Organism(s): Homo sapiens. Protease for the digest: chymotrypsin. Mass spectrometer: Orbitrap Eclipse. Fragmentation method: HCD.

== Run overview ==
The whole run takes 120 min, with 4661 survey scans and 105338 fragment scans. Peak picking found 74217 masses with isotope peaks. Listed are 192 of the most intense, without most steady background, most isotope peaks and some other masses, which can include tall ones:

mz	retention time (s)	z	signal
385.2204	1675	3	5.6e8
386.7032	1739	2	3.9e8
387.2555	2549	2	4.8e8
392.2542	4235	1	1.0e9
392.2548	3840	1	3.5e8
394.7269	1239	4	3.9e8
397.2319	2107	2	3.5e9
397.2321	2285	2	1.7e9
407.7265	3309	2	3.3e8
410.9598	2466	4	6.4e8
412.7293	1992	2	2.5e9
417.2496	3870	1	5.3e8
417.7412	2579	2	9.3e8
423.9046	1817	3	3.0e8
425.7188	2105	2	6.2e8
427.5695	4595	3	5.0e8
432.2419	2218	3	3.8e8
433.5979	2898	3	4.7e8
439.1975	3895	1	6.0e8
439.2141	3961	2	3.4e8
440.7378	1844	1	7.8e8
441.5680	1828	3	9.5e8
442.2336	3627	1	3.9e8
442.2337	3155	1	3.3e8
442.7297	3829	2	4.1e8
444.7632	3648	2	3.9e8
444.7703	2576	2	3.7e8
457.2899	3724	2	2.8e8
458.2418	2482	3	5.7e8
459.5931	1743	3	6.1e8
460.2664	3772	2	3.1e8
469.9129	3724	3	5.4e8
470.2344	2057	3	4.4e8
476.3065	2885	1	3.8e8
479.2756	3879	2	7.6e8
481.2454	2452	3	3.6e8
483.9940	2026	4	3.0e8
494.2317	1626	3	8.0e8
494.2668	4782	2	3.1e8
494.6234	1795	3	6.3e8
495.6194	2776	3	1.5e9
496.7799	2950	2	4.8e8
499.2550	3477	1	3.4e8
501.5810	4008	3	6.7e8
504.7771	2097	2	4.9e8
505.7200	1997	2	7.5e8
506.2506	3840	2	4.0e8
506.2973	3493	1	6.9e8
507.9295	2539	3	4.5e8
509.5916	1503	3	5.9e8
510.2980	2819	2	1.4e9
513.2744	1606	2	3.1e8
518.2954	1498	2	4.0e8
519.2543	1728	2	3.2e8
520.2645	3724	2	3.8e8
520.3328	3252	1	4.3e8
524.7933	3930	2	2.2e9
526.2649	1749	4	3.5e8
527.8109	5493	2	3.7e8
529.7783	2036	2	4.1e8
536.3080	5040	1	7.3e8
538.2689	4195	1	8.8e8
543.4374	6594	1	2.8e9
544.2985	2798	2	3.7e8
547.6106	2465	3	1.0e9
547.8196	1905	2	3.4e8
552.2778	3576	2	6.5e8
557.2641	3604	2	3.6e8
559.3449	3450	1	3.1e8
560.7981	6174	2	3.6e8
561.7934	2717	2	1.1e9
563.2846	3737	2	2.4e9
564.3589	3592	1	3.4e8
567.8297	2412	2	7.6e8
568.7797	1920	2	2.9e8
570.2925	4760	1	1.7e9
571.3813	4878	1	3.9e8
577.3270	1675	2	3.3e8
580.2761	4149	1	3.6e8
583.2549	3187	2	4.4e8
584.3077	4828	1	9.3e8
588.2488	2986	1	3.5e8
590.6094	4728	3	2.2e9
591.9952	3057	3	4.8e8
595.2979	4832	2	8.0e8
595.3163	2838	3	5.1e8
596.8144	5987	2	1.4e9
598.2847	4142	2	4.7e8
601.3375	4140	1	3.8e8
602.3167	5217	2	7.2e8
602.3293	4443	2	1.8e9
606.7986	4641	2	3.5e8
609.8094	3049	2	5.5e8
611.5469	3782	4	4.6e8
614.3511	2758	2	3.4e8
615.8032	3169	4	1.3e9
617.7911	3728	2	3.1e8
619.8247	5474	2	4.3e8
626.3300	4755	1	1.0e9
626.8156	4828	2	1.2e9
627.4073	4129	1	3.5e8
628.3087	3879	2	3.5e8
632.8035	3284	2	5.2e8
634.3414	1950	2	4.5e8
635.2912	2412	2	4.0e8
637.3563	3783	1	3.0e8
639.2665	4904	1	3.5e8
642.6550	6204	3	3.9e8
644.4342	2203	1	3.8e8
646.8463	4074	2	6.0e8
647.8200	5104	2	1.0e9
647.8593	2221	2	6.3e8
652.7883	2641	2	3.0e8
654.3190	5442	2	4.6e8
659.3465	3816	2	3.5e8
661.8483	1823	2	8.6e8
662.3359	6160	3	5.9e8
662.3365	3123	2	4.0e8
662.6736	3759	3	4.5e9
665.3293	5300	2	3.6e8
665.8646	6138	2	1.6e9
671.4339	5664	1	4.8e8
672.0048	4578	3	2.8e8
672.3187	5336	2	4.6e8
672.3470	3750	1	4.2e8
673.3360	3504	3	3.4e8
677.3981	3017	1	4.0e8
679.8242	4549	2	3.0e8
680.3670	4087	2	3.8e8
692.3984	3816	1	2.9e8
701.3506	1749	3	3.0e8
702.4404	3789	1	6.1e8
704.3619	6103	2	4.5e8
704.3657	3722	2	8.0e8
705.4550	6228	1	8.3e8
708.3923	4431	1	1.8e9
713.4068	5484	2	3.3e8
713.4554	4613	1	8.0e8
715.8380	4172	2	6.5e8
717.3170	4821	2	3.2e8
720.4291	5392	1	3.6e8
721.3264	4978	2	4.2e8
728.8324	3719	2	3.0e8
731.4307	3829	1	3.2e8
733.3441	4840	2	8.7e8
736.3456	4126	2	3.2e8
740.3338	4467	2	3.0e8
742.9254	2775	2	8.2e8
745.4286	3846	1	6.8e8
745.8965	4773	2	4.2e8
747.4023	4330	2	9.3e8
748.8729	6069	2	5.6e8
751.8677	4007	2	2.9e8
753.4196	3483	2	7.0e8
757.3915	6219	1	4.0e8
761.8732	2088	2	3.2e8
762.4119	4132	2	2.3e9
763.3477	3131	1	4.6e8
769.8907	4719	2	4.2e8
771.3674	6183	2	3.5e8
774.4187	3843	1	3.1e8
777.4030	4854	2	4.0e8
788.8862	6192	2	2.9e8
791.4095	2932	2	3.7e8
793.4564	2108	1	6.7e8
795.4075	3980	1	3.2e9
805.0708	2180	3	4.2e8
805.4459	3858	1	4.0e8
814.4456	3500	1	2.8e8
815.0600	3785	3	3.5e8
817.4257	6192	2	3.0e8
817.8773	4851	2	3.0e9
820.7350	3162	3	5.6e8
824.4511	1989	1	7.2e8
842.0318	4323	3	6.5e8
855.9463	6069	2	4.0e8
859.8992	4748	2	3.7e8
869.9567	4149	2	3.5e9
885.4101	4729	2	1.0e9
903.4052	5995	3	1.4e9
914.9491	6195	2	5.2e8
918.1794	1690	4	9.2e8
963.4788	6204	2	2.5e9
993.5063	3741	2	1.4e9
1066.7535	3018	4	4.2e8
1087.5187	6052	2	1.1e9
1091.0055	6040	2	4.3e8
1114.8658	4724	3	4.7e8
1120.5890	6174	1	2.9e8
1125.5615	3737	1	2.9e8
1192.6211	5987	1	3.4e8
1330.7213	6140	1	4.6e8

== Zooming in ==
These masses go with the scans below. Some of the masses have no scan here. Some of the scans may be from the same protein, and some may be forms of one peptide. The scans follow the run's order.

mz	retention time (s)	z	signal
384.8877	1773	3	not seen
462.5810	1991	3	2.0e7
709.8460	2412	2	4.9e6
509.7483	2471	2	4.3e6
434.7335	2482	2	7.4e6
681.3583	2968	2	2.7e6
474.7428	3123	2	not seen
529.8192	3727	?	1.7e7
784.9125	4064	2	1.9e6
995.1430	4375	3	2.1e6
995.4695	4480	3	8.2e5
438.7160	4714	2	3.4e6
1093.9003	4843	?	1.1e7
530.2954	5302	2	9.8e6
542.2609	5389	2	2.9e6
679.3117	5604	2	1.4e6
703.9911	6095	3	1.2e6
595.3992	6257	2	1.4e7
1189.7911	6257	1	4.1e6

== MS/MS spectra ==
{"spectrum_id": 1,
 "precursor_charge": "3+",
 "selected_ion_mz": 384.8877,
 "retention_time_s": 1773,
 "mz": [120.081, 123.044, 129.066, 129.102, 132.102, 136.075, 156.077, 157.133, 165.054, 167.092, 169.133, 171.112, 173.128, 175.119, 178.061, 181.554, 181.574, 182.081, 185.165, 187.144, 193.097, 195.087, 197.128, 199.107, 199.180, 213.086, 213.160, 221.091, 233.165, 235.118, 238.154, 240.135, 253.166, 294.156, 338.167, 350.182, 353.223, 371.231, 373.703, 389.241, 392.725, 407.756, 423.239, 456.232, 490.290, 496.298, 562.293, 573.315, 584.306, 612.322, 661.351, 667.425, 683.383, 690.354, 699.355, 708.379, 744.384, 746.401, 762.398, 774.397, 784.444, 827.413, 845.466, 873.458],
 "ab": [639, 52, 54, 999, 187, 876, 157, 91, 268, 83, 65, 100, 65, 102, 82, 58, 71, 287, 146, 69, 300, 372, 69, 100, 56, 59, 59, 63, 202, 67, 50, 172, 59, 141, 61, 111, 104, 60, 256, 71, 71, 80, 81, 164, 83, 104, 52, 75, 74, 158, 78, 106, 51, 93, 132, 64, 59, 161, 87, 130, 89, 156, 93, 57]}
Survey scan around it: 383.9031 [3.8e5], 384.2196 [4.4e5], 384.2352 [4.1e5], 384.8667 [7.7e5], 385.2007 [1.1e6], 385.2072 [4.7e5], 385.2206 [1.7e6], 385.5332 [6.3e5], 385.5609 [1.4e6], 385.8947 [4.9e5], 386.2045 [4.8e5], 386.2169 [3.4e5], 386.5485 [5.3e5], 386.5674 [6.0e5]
Match: VLIGASGVGRSH
Match confidence: 90%
Fragment ions: y1 (156.077), a2 (185.165), b2 (213.160), y7(2+) (350.182), y4 (456.232), b11-H2O(2+) (490.290), y6 (612.322), y7 (699.355), y9 (827.413)

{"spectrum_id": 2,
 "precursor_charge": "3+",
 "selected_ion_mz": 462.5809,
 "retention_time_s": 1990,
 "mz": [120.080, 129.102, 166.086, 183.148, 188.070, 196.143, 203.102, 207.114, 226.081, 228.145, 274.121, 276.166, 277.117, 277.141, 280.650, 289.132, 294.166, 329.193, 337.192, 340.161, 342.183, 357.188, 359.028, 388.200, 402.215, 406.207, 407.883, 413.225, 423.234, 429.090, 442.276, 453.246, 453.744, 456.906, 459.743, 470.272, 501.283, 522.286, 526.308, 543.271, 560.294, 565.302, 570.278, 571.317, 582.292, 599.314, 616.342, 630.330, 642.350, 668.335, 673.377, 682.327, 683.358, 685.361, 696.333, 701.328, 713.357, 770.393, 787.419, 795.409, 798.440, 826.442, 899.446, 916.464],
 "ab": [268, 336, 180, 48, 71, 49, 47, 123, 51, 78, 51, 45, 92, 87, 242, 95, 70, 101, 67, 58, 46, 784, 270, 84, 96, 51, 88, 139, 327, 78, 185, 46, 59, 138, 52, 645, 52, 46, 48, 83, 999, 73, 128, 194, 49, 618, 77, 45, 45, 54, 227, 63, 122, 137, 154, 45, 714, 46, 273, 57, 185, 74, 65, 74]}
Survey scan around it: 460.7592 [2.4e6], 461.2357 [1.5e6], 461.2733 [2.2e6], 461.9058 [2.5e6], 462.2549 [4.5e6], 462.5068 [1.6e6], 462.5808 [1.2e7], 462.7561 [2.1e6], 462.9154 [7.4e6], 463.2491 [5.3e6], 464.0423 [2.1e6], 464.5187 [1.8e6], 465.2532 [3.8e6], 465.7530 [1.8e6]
Match: RAEIENLHRTF
Match confidence: 99%
Fragment ions: imm. F (120.080), y1 (166.086), b2 (228.145), y4(2+) (280.650), int HR (294.166), a3 (329.193), y5(2+) (337.192), b3-NH3 (340.161), b3 (357.188), y3-NH3 (406.207), y3 (423.234), a4 (442.276), b4-NH3 (453.246), precursor-NH3(3+) (456.906), b4 (470.272), y4-NH3 (543.271), y4 (560.294), a5 (571.317), b5-NH3 (582.292), b5 (599.314), y5 (673.377), a6 (685.361), b6-NH3 (696.333), b6 (713.357), y6-NH3 (770.393), y6 (787.419), a7 (798.440), b7 (826.442), y7 (916.464)

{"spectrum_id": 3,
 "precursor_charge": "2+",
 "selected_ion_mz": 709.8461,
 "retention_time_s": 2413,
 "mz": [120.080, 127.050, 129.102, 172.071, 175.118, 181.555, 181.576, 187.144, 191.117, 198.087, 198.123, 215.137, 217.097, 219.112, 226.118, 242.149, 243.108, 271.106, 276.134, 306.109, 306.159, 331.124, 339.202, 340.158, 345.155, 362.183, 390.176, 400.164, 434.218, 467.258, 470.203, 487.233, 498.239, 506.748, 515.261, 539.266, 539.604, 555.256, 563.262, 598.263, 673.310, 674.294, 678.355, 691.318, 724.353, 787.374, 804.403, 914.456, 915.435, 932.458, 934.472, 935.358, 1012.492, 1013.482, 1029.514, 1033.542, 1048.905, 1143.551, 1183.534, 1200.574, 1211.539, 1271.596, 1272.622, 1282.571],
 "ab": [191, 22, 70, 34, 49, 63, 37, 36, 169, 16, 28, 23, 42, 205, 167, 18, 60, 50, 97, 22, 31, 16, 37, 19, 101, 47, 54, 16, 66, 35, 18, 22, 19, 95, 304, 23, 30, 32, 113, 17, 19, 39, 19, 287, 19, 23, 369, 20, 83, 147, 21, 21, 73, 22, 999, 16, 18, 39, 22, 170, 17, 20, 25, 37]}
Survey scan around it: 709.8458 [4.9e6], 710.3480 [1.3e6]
Match: FAGNPQLQEQMR
Match confidence: 99%
Fragment ions: imm. F (120.080), int GN (172.071), y1 (175.118), a2 (191.117), int PQ-CO (198.123), b2 (219.112), int PQ (226.118), int QL (242.149), int AGN (243.108), b3 (276.134), y2 (306.159), int PQL (339.202), int NPQ (340.158), a4 (362.183), b4 (390.176), y3 (434.218), int PQLQ (467.258), b5-NH3 (470.203), b5 (487.233), y8-NH3(2+) (506.748), y8(2+) (515.261), y4 (563.262), b6-NH3 (598.263), y5-H2O (673.310), y5-NH3 (674.294), y5 (691.318), y6-NH3 (787.374), y6 (804.403), y7-H2O (914.456), y7-NH3 (915.435), y7 (932.458), y8-NH3 (1012.492), y8 (1029.514), y9 (1143.551), y10 (1200.574)

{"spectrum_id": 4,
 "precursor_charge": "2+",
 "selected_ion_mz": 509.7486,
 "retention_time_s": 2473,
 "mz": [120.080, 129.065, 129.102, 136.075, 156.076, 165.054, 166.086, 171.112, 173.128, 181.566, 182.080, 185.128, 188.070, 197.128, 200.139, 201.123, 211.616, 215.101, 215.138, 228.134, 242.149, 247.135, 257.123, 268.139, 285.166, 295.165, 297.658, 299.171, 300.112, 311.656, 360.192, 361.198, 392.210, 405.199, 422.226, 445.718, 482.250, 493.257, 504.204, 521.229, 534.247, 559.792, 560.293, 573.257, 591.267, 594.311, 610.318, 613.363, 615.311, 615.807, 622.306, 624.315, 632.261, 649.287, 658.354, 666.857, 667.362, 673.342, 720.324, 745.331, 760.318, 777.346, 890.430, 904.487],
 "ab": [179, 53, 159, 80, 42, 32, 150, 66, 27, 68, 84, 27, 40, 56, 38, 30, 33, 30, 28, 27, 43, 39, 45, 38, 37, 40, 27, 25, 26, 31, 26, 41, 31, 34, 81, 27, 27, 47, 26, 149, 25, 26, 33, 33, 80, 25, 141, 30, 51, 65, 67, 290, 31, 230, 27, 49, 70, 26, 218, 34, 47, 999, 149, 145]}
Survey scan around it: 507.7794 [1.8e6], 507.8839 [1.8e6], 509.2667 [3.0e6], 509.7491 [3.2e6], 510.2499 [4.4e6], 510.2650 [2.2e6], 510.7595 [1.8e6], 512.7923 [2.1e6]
Match: GALGAQC(cam)RW
Match confidence: 99%
Fragment ions: b2 (129.065), int LG (171.112), int AL (185.128), b3 (242.149), int GAQ (257.123), b4 (299.171), y2 (361.198), y7(2+) (445.718), y3-NH3 (504.204), y3 (521.229), y4-NH3 (632.261), y4 (649.287), y5 (720.324), y6-NH3 (760.318), y6 (777.346), y7 (890.430)

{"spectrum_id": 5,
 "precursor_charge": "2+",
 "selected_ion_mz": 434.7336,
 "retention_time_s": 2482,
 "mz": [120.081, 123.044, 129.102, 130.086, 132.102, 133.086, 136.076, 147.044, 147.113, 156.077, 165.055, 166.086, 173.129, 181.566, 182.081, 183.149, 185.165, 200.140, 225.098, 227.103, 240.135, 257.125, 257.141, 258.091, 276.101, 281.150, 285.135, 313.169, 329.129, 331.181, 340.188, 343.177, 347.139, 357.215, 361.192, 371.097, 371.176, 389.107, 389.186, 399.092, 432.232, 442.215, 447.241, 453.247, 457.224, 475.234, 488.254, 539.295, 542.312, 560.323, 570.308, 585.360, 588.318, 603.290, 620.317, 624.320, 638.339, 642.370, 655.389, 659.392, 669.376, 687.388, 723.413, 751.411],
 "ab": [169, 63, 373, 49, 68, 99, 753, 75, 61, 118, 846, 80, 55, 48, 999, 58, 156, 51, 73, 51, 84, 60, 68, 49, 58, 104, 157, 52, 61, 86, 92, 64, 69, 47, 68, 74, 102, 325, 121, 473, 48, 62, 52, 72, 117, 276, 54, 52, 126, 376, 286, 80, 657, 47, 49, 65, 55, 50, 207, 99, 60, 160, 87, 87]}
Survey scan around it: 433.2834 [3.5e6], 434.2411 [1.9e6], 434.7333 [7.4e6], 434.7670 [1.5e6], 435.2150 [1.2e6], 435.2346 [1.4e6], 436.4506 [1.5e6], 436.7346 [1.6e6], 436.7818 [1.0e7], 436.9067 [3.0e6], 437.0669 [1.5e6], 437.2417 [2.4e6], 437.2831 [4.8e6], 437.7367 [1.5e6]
Match: KAMGSIVY
Match confidence: 99%
Fragment ions: imm. Y (136.076), y1 (182.081), b2 (200.140), int MGS-H2O (258.091), int MGS (276.101), y2 (281.150), b3-H2O (313.169), b3 (331.181), int AMGS (347.139), int GSIV (357.215), b4-NH3 (371.176), int MGSI (389.186), a5 (447.241), b5-H2O (457.224), b5 (475.234), a6 (560.323), b6-H2O (570.308), b6 (588.318), a7 (659.392), b7-H2O (669.376), b7 (687.388)

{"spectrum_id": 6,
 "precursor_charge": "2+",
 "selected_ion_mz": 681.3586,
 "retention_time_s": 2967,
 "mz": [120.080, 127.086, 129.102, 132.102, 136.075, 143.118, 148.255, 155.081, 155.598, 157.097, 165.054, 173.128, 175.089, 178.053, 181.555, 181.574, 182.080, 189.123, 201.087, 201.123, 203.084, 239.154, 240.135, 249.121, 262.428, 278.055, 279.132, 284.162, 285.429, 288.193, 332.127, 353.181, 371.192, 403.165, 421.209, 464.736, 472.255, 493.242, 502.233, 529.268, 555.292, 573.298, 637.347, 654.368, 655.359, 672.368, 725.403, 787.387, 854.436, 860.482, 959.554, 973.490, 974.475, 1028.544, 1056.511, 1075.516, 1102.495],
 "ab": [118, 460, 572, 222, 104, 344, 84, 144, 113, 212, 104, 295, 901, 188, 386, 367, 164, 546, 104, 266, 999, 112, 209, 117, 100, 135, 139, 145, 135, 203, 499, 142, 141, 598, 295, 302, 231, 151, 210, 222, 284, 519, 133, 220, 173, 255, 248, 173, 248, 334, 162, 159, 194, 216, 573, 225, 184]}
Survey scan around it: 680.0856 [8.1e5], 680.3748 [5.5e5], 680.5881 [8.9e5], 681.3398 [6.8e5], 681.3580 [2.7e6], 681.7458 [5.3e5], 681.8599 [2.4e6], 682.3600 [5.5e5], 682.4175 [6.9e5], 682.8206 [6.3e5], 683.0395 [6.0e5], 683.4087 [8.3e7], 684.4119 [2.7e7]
Match: AMEAVKQGSATVGL
Match confidence: 99%
Fragment ions: y1 (132.102), a2 (175.089), y2 (189.123), b2 (203.084), y3 (288.193), b3 (332.127), b4 (403.165), b5 (502.233), y9 (860.482), y10 (959.554), b11-H2O (1056.511)

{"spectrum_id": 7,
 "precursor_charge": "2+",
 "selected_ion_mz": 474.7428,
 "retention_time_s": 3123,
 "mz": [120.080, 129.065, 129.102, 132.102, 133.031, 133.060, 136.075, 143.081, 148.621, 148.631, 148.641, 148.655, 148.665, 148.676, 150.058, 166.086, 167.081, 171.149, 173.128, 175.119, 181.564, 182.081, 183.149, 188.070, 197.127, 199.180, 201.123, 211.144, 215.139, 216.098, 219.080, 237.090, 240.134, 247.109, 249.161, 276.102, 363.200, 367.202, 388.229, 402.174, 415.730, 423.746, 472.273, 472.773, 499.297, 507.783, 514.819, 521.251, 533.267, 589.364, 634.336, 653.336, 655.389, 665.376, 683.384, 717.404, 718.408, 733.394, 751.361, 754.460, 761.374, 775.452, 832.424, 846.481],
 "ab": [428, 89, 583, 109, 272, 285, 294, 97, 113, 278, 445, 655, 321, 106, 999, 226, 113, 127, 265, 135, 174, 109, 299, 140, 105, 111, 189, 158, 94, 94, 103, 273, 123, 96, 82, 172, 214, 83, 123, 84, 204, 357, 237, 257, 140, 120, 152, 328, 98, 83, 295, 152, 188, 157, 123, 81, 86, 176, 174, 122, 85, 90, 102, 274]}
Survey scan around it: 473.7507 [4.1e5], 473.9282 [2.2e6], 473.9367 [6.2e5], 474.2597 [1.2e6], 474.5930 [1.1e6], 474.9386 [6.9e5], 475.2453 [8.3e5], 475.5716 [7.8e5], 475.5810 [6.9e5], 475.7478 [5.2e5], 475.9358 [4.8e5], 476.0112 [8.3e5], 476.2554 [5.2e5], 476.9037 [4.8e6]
Match: not identified

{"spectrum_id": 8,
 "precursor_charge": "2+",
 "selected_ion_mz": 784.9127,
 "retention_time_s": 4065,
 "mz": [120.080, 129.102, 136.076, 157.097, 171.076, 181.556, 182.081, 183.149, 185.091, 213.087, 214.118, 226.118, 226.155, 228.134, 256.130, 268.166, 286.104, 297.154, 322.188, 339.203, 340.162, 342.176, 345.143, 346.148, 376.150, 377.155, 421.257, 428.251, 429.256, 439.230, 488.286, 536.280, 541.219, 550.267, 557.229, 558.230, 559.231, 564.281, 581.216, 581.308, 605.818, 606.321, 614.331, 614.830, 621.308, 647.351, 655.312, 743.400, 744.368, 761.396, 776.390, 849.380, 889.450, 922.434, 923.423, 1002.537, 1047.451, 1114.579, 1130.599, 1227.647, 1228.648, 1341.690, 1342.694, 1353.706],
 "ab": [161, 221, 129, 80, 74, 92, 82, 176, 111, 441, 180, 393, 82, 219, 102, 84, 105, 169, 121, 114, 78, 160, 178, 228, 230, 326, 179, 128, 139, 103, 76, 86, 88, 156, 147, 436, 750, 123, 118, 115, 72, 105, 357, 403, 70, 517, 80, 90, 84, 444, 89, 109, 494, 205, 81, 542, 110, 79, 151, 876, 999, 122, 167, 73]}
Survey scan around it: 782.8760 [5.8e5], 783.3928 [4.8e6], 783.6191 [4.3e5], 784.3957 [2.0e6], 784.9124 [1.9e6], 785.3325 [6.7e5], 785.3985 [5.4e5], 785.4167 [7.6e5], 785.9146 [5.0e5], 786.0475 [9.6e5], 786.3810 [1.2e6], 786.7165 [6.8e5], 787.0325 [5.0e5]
Match: AGVNPQLQNPEVRF
Match confidence: 99%
Fragment ions: imm. F (120.080), b3 (228.134), y2 (322.188), int PQL (339.203), int NPQ (340.162), b4 (342.176), y3 (421.257), b5 (439.230), b6-NH3 (550.267), int PQLQN (581.308), y10-NH3(2+) (605.818), y10-NH3(2+) iso1 (606.321), y10(2+) (614.331), y10(2+) iso1 (614.830), y5 (647.351), y6-NH3 (744.368), y6 (761.396), y7 (889.450), y8 (1002.537), y9 (1130.599), y10 (1227.647), y10 iso1 (1228.648), y11 (1341.690), y11 iso1 (1342.694)

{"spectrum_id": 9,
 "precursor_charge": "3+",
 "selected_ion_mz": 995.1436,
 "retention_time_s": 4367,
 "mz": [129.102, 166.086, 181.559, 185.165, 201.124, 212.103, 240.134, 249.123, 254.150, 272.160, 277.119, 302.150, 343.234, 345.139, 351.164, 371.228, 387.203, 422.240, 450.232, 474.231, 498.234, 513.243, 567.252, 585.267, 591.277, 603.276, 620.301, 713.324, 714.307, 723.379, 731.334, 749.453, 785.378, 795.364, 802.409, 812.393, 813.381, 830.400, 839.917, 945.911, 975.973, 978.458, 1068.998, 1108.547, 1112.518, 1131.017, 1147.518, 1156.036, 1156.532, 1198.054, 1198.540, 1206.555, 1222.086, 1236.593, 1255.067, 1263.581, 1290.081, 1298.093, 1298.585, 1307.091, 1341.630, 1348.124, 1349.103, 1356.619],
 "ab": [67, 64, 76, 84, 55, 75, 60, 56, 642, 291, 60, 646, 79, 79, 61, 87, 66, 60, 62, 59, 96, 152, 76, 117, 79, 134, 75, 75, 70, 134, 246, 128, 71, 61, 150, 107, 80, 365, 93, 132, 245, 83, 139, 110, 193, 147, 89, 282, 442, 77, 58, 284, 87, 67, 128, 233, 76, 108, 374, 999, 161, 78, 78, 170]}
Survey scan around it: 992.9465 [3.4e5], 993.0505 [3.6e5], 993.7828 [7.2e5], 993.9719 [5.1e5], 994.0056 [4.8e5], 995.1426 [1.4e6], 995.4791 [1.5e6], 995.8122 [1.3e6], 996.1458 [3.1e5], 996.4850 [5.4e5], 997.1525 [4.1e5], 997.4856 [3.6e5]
Match: ASLVSNTSSGEGSQPSRTENRDPLPNPW
Match confidence: 90%
Fragment ions: int SL (201.124), int PN (212.103), b3-H2O (254.150), b3 (272.160), y2 (302.150), a4 (343.234), int TEN (345.139), b4 (371.228), int PLPN (422.240), int SRTE (474.231), y4 (513.243), y6 (723.379), y14(2+) (839.917), y17(2+) (975.973), y19(2+) (1068.998), y9 (1108.547), y20(2+) (1112.518), b22(2+) (1131.017), y21-NH3(2+) (1147.518), y21(2+) (1156.036), y21(2+) iso1 (1156.532), y22-NH3(2+) (1198.054), y22(2+) (1206.555), y23-NH3(2+) (1255.067), y23(2+) (1263.581), y24-H2O(2+) (1298.093), y24-NH3(2+) (1298.585), y24(2+) (1307.091), b26(2+) (1341.630), y25-NH3(2+) (1348.124), y25(2+) (1356.619)

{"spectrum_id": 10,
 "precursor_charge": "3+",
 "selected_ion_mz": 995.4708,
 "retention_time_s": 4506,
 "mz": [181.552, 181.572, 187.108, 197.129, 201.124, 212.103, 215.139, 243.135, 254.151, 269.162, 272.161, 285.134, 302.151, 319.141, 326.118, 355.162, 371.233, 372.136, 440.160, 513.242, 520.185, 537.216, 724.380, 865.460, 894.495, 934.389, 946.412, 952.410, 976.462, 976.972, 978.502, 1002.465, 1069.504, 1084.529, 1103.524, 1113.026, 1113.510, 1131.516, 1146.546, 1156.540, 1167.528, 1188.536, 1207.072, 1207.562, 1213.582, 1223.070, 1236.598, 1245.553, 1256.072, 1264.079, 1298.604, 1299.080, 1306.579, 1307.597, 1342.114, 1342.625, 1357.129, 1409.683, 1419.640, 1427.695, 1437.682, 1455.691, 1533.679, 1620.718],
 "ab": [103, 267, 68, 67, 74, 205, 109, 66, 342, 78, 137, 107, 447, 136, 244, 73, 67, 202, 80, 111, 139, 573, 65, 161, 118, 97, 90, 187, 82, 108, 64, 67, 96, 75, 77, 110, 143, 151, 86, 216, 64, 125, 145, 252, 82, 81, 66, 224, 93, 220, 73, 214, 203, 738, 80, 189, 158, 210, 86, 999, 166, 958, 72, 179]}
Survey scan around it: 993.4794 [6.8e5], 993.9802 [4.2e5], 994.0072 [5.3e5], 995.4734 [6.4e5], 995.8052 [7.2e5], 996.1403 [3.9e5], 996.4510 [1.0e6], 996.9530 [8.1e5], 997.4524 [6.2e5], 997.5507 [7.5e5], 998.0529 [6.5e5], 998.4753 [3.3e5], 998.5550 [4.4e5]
Relative to scan 9, this peptide measures about 0.98 Da heavier. Recurring here: scan 9's b3, b4, y2 and y4. Shifted by that mass, divided by the ion's charge: scan 9's b22(2+) to 1131.516, b26(2+) to 1342.114, y17(2+) to 976.462, y19(2+) to 1069.504, y20(2+) to 1113.026.
Match: ASLVSNTSSGEGSQPSRTEN(deam)RDPLPNPW
Match confidence: 65%
Also possible: ASLVSNTSSGEGSQ(deam)PSRTENRDPLPNPW - 20%
The peaks do not settle the modification site.
Fragment ions under the best match: b3-H2O (254.151), b3 (272.161), y2 (302.151), b4 (371.233), y4 (513.242), y17(2+) (976.462), y17(2+) iso1 (976.972), y19(2+) (1069.504), y20(2+) (1113.026), b22(2+) (1131.516), y21(2+) (1156.540), y22(2+) (1207.072), b24(2+) (1236.598), y23(2+) (1264.079), y24-H2O(2+) (1298.604), y24-NH3(2+) (1299.080), y24(2+) (1307.597), b26(2+) (1342.114), b26(2+) iso1 (1342.625), y25(2+) (1357.129)

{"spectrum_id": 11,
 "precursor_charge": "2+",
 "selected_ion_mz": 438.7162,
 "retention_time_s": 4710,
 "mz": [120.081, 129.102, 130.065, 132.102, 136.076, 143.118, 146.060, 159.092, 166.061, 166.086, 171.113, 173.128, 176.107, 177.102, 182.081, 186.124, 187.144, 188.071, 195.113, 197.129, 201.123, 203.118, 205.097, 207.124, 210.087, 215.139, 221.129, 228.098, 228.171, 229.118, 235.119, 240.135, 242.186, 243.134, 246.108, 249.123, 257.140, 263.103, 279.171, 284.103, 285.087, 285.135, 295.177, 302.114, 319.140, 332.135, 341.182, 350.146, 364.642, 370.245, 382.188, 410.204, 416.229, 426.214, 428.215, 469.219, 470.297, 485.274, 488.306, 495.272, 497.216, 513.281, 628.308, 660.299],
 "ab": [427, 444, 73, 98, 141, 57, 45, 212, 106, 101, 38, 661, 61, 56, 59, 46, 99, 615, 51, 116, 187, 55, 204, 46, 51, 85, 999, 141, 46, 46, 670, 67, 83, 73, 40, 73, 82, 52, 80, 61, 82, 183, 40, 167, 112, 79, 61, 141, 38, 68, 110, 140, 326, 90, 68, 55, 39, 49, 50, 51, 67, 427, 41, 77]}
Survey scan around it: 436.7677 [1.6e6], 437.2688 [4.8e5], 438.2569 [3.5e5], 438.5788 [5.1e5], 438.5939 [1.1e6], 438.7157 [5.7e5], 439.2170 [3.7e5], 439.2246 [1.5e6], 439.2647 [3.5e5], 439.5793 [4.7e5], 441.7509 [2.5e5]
Match: TFDPHFL
Match confidence: 85%
Fragment ions: imm. F (120.081), y1 (132.102), a2 (221.129), b2 (249.123), y2 (279.171), int DPH (350.146), int PHF (382.188), y3 (416.229), y4-H2O (495.272), int FDPH (497.216), y4 (513.281), y5 (628.308)

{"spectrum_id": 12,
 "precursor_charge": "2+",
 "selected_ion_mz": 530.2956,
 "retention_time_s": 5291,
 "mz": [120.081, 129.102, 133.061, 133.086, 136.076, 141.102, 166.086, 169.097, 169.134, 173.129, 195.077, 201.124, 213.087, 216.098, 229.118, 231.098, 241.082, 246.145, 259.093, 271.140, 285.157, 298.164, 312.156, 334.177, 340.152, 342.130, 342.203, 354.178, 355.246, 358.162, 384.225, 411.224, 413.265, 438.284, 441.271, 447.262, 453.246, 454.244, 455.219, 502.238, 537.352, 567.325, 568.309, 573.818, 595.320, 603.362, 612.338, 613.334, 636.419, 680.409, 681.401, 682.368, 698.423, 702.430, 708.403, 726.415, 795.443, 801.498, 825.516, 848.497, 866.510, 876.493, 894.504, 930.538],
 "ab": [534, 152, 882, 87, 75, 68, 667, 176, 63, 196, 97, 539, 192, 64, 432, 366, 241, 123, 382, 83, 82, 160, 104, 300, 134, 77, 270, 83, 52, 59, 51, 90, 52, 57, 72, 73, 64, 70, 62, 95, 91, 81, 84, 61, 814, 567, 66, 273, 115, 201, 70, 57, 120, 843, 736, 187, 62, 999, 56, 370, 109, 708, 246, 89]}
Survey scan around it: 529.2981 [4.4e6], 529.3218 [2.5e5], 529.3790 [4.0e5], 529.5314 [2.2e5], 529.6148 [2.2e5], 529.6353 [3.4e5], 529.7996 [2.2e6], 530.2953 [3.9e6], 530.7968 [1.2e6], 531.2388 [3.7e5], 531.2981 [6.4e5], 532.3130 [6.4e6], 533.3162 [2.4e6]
Match: EEVVRLPAF
Match confidence: 99%
Fragment ions: imm. F (120.081), int PA-CO (141.102), y1 (166.086), int PA (169.097), int EV-CO (201.124), int EV (229.118), a2 (231.098), b2-H2O (241.082), b2 (259.093), b5-H2O(2+) (298.164), y3 (334.177), b3-H2O (340.152), int VVR (355.246), b3 (358.162), int RLPA (438.284), y4 (447.262), b5-H2O (595.320), y5 (603.362), b5 (613.334), a6 (698.423), y6 (702.430), b6-H2O (708.403), b6 (726.415), y7 (801.498), a8 (866.510), b8-H2O (876.493), b8 (894.504), y8 (930.538)

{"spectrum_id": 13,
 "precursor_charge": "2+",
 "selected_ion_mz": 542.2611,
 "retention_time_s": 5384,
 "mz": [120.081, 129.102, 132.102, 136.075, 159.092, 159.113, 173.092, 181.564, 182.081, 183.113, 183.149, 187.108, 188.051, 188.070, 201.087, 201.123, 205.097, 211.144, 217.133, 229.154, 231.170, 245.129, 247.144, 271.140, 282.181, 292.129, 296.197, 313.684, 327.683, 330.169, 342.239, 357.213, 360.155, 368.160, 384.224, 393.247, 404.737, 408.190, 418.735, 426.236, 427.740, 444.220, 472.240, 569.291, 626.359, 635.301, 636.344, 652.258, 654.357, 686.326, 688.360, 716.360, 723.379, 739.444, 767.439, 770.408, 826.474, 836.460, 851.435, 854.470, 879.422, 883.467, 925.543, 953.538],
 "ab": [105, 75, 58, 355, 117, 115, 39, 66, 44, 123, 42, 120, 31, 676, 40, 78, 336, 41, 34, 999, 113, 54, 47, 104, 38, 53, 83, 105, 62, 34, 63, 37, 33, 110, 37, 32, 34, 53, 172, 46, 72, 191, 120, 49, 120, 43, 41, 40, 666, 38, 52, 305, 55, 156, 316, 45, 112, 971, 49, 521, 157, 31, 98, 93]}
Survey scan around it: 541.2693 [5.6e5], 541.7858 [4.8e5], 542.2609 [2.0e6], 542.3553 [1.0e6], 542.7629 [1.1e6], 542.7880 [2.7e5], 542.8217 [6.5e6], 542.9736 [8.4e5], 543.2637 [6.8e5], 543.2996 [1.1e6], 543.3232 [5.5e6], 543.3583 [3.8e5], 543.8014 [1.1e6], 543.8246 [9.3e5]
Match: KVEDPFYW
Match confidence: 99%
Fragment ions: imm. F (120.081), imm. Y (136.075), imm. W (159.092), y1 (205.097), b2-NH3 (211.144), b3 (357.213), y2 (368.160), b4 (472.240), b5 (569.291), b6 (716.360), b7 (879.422)

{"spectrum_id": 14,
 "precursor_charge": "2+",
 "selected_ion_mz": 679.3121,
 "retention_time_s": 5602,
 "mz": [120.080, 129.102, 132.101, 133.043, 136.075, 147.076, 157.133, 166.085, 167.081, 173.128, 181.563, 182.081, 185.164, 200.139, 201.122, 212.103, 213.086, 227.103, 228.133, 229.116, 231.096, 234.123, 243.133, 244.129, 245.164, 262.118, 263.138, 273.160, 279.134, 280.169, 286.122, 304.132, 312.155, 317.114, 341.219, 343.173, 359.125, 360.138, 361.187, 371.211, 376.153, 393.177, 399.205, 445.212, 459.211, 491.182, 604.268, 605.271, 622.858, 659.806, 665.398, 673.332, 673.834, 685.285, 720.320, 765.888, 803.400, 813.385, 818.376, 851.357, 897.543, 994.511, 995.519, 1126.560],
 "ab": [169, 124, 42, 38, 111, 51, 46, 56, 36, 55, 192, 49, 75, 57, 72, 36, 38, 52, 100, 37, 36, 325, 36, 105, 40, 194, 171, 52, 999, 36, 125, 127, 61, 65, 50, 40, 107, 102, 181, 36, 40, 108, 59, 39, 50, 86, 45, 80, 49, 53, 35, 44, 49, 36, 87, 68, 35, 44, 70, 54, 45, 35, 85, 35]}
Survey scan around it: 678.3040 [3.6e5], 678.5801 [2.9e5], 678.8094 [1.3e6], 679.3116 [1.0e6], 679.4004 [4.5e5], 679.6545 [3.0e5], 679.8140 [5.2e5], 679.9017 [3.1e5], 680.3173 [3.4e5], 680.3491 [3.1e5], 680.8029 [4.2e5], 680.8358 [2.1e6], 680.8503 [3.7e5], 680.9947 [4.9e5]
Match: NFVTEEMINPY via the M+1 peak
Match confidence: 99%
Fragment ions: imm. F (120.080), imm. Y (136.075), int VT-CO (173.128), y1 (182.081), int IN-CO (200.139), int VT (201.122), int NP (212.103), int TE-H2O (213.086), int IN (228.133), int TE (231.096), a2 (234.123), b2 (262.118), y2 (279.134), b3-H2O (343.173), int TEE (360.138), b3 (361.187), y3-NH3 (376.153), y3 (393.177), b4-NH3 (445.212), int VTEE (459.211), int TEEM (491.182), b6 (720.320), b7 (851.357)

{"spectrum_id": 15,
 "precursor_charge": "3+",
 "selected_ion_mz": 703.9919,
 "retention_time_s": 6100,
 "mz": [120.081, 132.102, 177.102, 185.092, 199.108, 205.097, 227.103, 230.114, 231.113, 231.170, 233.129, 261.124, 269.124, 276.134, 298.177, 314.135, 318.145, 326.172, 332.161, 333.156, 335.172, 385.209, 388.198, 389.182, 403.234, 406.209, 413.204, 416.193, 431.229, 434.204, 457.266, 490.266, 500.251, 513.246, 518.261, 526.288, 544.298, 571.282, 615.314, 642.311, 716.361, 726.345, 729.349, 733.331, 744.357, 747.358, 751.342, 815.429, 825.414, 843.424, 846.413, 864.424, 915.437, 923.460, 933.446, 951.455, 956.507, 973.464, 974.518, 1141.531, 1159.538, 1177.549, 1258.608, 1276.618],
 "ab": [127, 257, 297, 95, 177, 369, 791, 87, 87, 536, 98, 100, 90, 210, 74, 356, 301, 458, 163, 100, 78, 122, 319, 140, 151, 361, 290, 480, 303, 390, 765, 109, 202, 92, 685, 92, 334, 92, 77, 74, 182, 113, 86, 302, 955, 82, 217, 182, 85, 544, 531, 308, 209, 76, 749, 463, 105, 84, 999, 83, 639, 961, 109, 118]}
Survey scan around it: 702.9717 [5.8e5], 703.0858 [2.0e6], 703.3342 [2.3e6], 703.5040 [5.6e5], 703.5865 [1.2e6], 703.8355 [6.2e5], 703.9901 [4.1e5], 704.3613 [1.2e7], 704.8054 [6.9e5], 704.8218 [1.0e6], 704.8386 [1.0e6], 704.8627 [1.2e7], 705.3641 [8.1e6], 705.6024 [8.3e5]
Match: unidentified
Seems to contain ions of: GFAGTPGYLSPEVL, 2+, precursor 704.36. Ions: y1 (132.102), b2 (205.097), y2 (231.170), b3 (276.134), b4 (333.156), b5 (434.204), y4 (457.266), y5 (544.298), b8 (751.342), b9 (864.424), b10 (951.455), y9 (974.518), b12 (1177.549), b13 (1276.618)

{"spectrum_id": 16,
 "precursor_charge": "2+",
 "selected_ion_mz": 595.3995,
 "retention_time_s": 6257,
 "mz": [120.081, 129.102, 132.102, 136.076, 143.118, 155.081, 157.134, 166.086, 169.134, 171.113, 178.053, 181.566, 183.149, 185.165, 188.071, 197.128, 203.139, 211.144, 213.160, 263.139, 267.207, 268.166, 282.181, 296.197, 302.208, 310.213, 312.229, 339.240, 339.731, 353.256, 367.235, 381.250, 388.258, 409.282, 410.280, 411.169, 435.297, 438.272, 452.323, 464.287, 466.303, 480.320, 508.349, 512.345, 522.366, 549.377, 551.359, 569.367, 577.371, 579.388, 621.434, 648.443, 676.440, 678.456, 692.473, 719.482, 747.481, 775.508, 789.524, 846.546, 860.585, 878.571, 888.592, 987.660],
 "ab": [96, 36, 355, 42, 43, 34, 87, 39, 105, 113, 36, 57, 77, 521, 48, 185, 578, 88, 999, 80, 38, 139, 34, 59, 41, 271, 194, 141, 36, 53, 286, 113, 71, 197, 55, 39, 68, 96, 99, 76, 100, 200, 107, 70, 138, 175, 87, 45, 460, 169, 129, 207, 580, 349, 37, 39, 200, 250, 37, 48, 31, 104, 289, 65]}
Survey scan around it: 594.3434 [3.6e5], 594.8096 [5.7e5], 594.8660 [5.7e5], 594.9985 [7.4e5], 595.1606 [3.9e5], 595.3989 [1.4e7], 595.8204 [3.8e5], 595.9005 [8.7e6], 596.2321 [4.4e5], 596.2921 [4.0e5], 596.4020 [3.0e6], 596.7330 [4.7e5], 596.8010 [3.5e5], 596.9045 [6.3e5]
Match: VIVPVLGPLVAL
Match confidence: 99%
Fragment ions: y1 (132.102), int LG-CO (143.118), int GP (155.081), int VP-CO (169.134), int LG (171.113), int PL-CO (183.149), a2 (185.165), int VP (197.128), y2 (203.139), int PL (211.144), b2 (213.160), int LGP (268.166), int VPV (296.197), y3 (302.208), int IVP (310.213), b3 (312.229), int PVLG (367.235), int LGPL (381.250), b4 (409.282), int PVLGP (464.287), b5 (508.349), y5 (512.345), y6 (569.367), int PVLGPL (577.371), b6 (621.434), b7 (678.456), b8 (775.508), y9 (878.571), b9 (888.592), b10 (987.660)

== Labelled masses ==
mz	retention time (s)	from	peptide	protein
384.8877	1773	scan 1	VLIGASGVGRSH	MPP1
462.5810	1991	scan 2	RAEIENLHRTF	MOG
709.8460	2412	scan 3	FAGNPQLQEQMR	UBQLN1
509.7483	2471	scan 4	GALGAQC(cam)RW	AHCYL2
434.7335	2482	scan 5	KAMGSIVY	AHCYL2
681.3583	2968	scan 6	AMEAVKQGSATVGL	PSMA1
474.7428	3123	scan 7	unknown	-
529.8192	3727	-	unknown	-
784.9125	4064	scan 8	AGVNPQLQNPEVRF	UBQLN1
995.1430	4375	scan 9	ASLVSNTSSGEGSQPSRTENRDPLPNPW	UBQLN1
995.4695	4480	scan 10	ASLVSNTSSGEGSQPSRTEN(deam)RDPLPNPW (site uncertain)	UBQLN1
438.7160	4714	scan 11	TFDPHFL	MOG
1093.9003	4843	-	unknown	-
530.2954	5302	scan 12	EEVVRLPAF	MPP1
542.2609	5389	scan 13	KVEDPFYW	MOG
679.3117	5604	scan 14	NFVTEEMINPY via the M+1 peak	SLC7A5
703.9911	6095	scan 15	unknown	-
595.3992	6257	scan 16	VIVPVLGPLVAL	MOG
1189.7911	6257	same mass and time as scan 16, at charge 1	VIVPVLGPLVAL	MOG

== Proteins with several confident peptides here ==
- Scans 1 and 12: 2 peptides of 55 kDa erythrocyte membrane protein (MPP1, Q00013). These scans cover residues 272-280 and 286-297 of its 466 residues.
- Scans 2, 11, 13 and 16: 4 peptides of Myelin-oligodendrocyte glycoprotein (MOG, Q16653). These scans cover residues 143-150, 187-202 and 213-224 of its 247 residues.
- Scans 3, 8, 9 and 10: 3 peptides of Ubiquilin-1 (UBQLN1, Q9UMX0). These scans cover residues 297-324, 424-435 and 534-547 of its 589 residues.
- Scans 4 and 5: 2 peptides of Adenosylhomocysteinase 3 (AHCYL2, Q96HN2). These scans cover residues 247-255 and 412-419 of its 611 residues.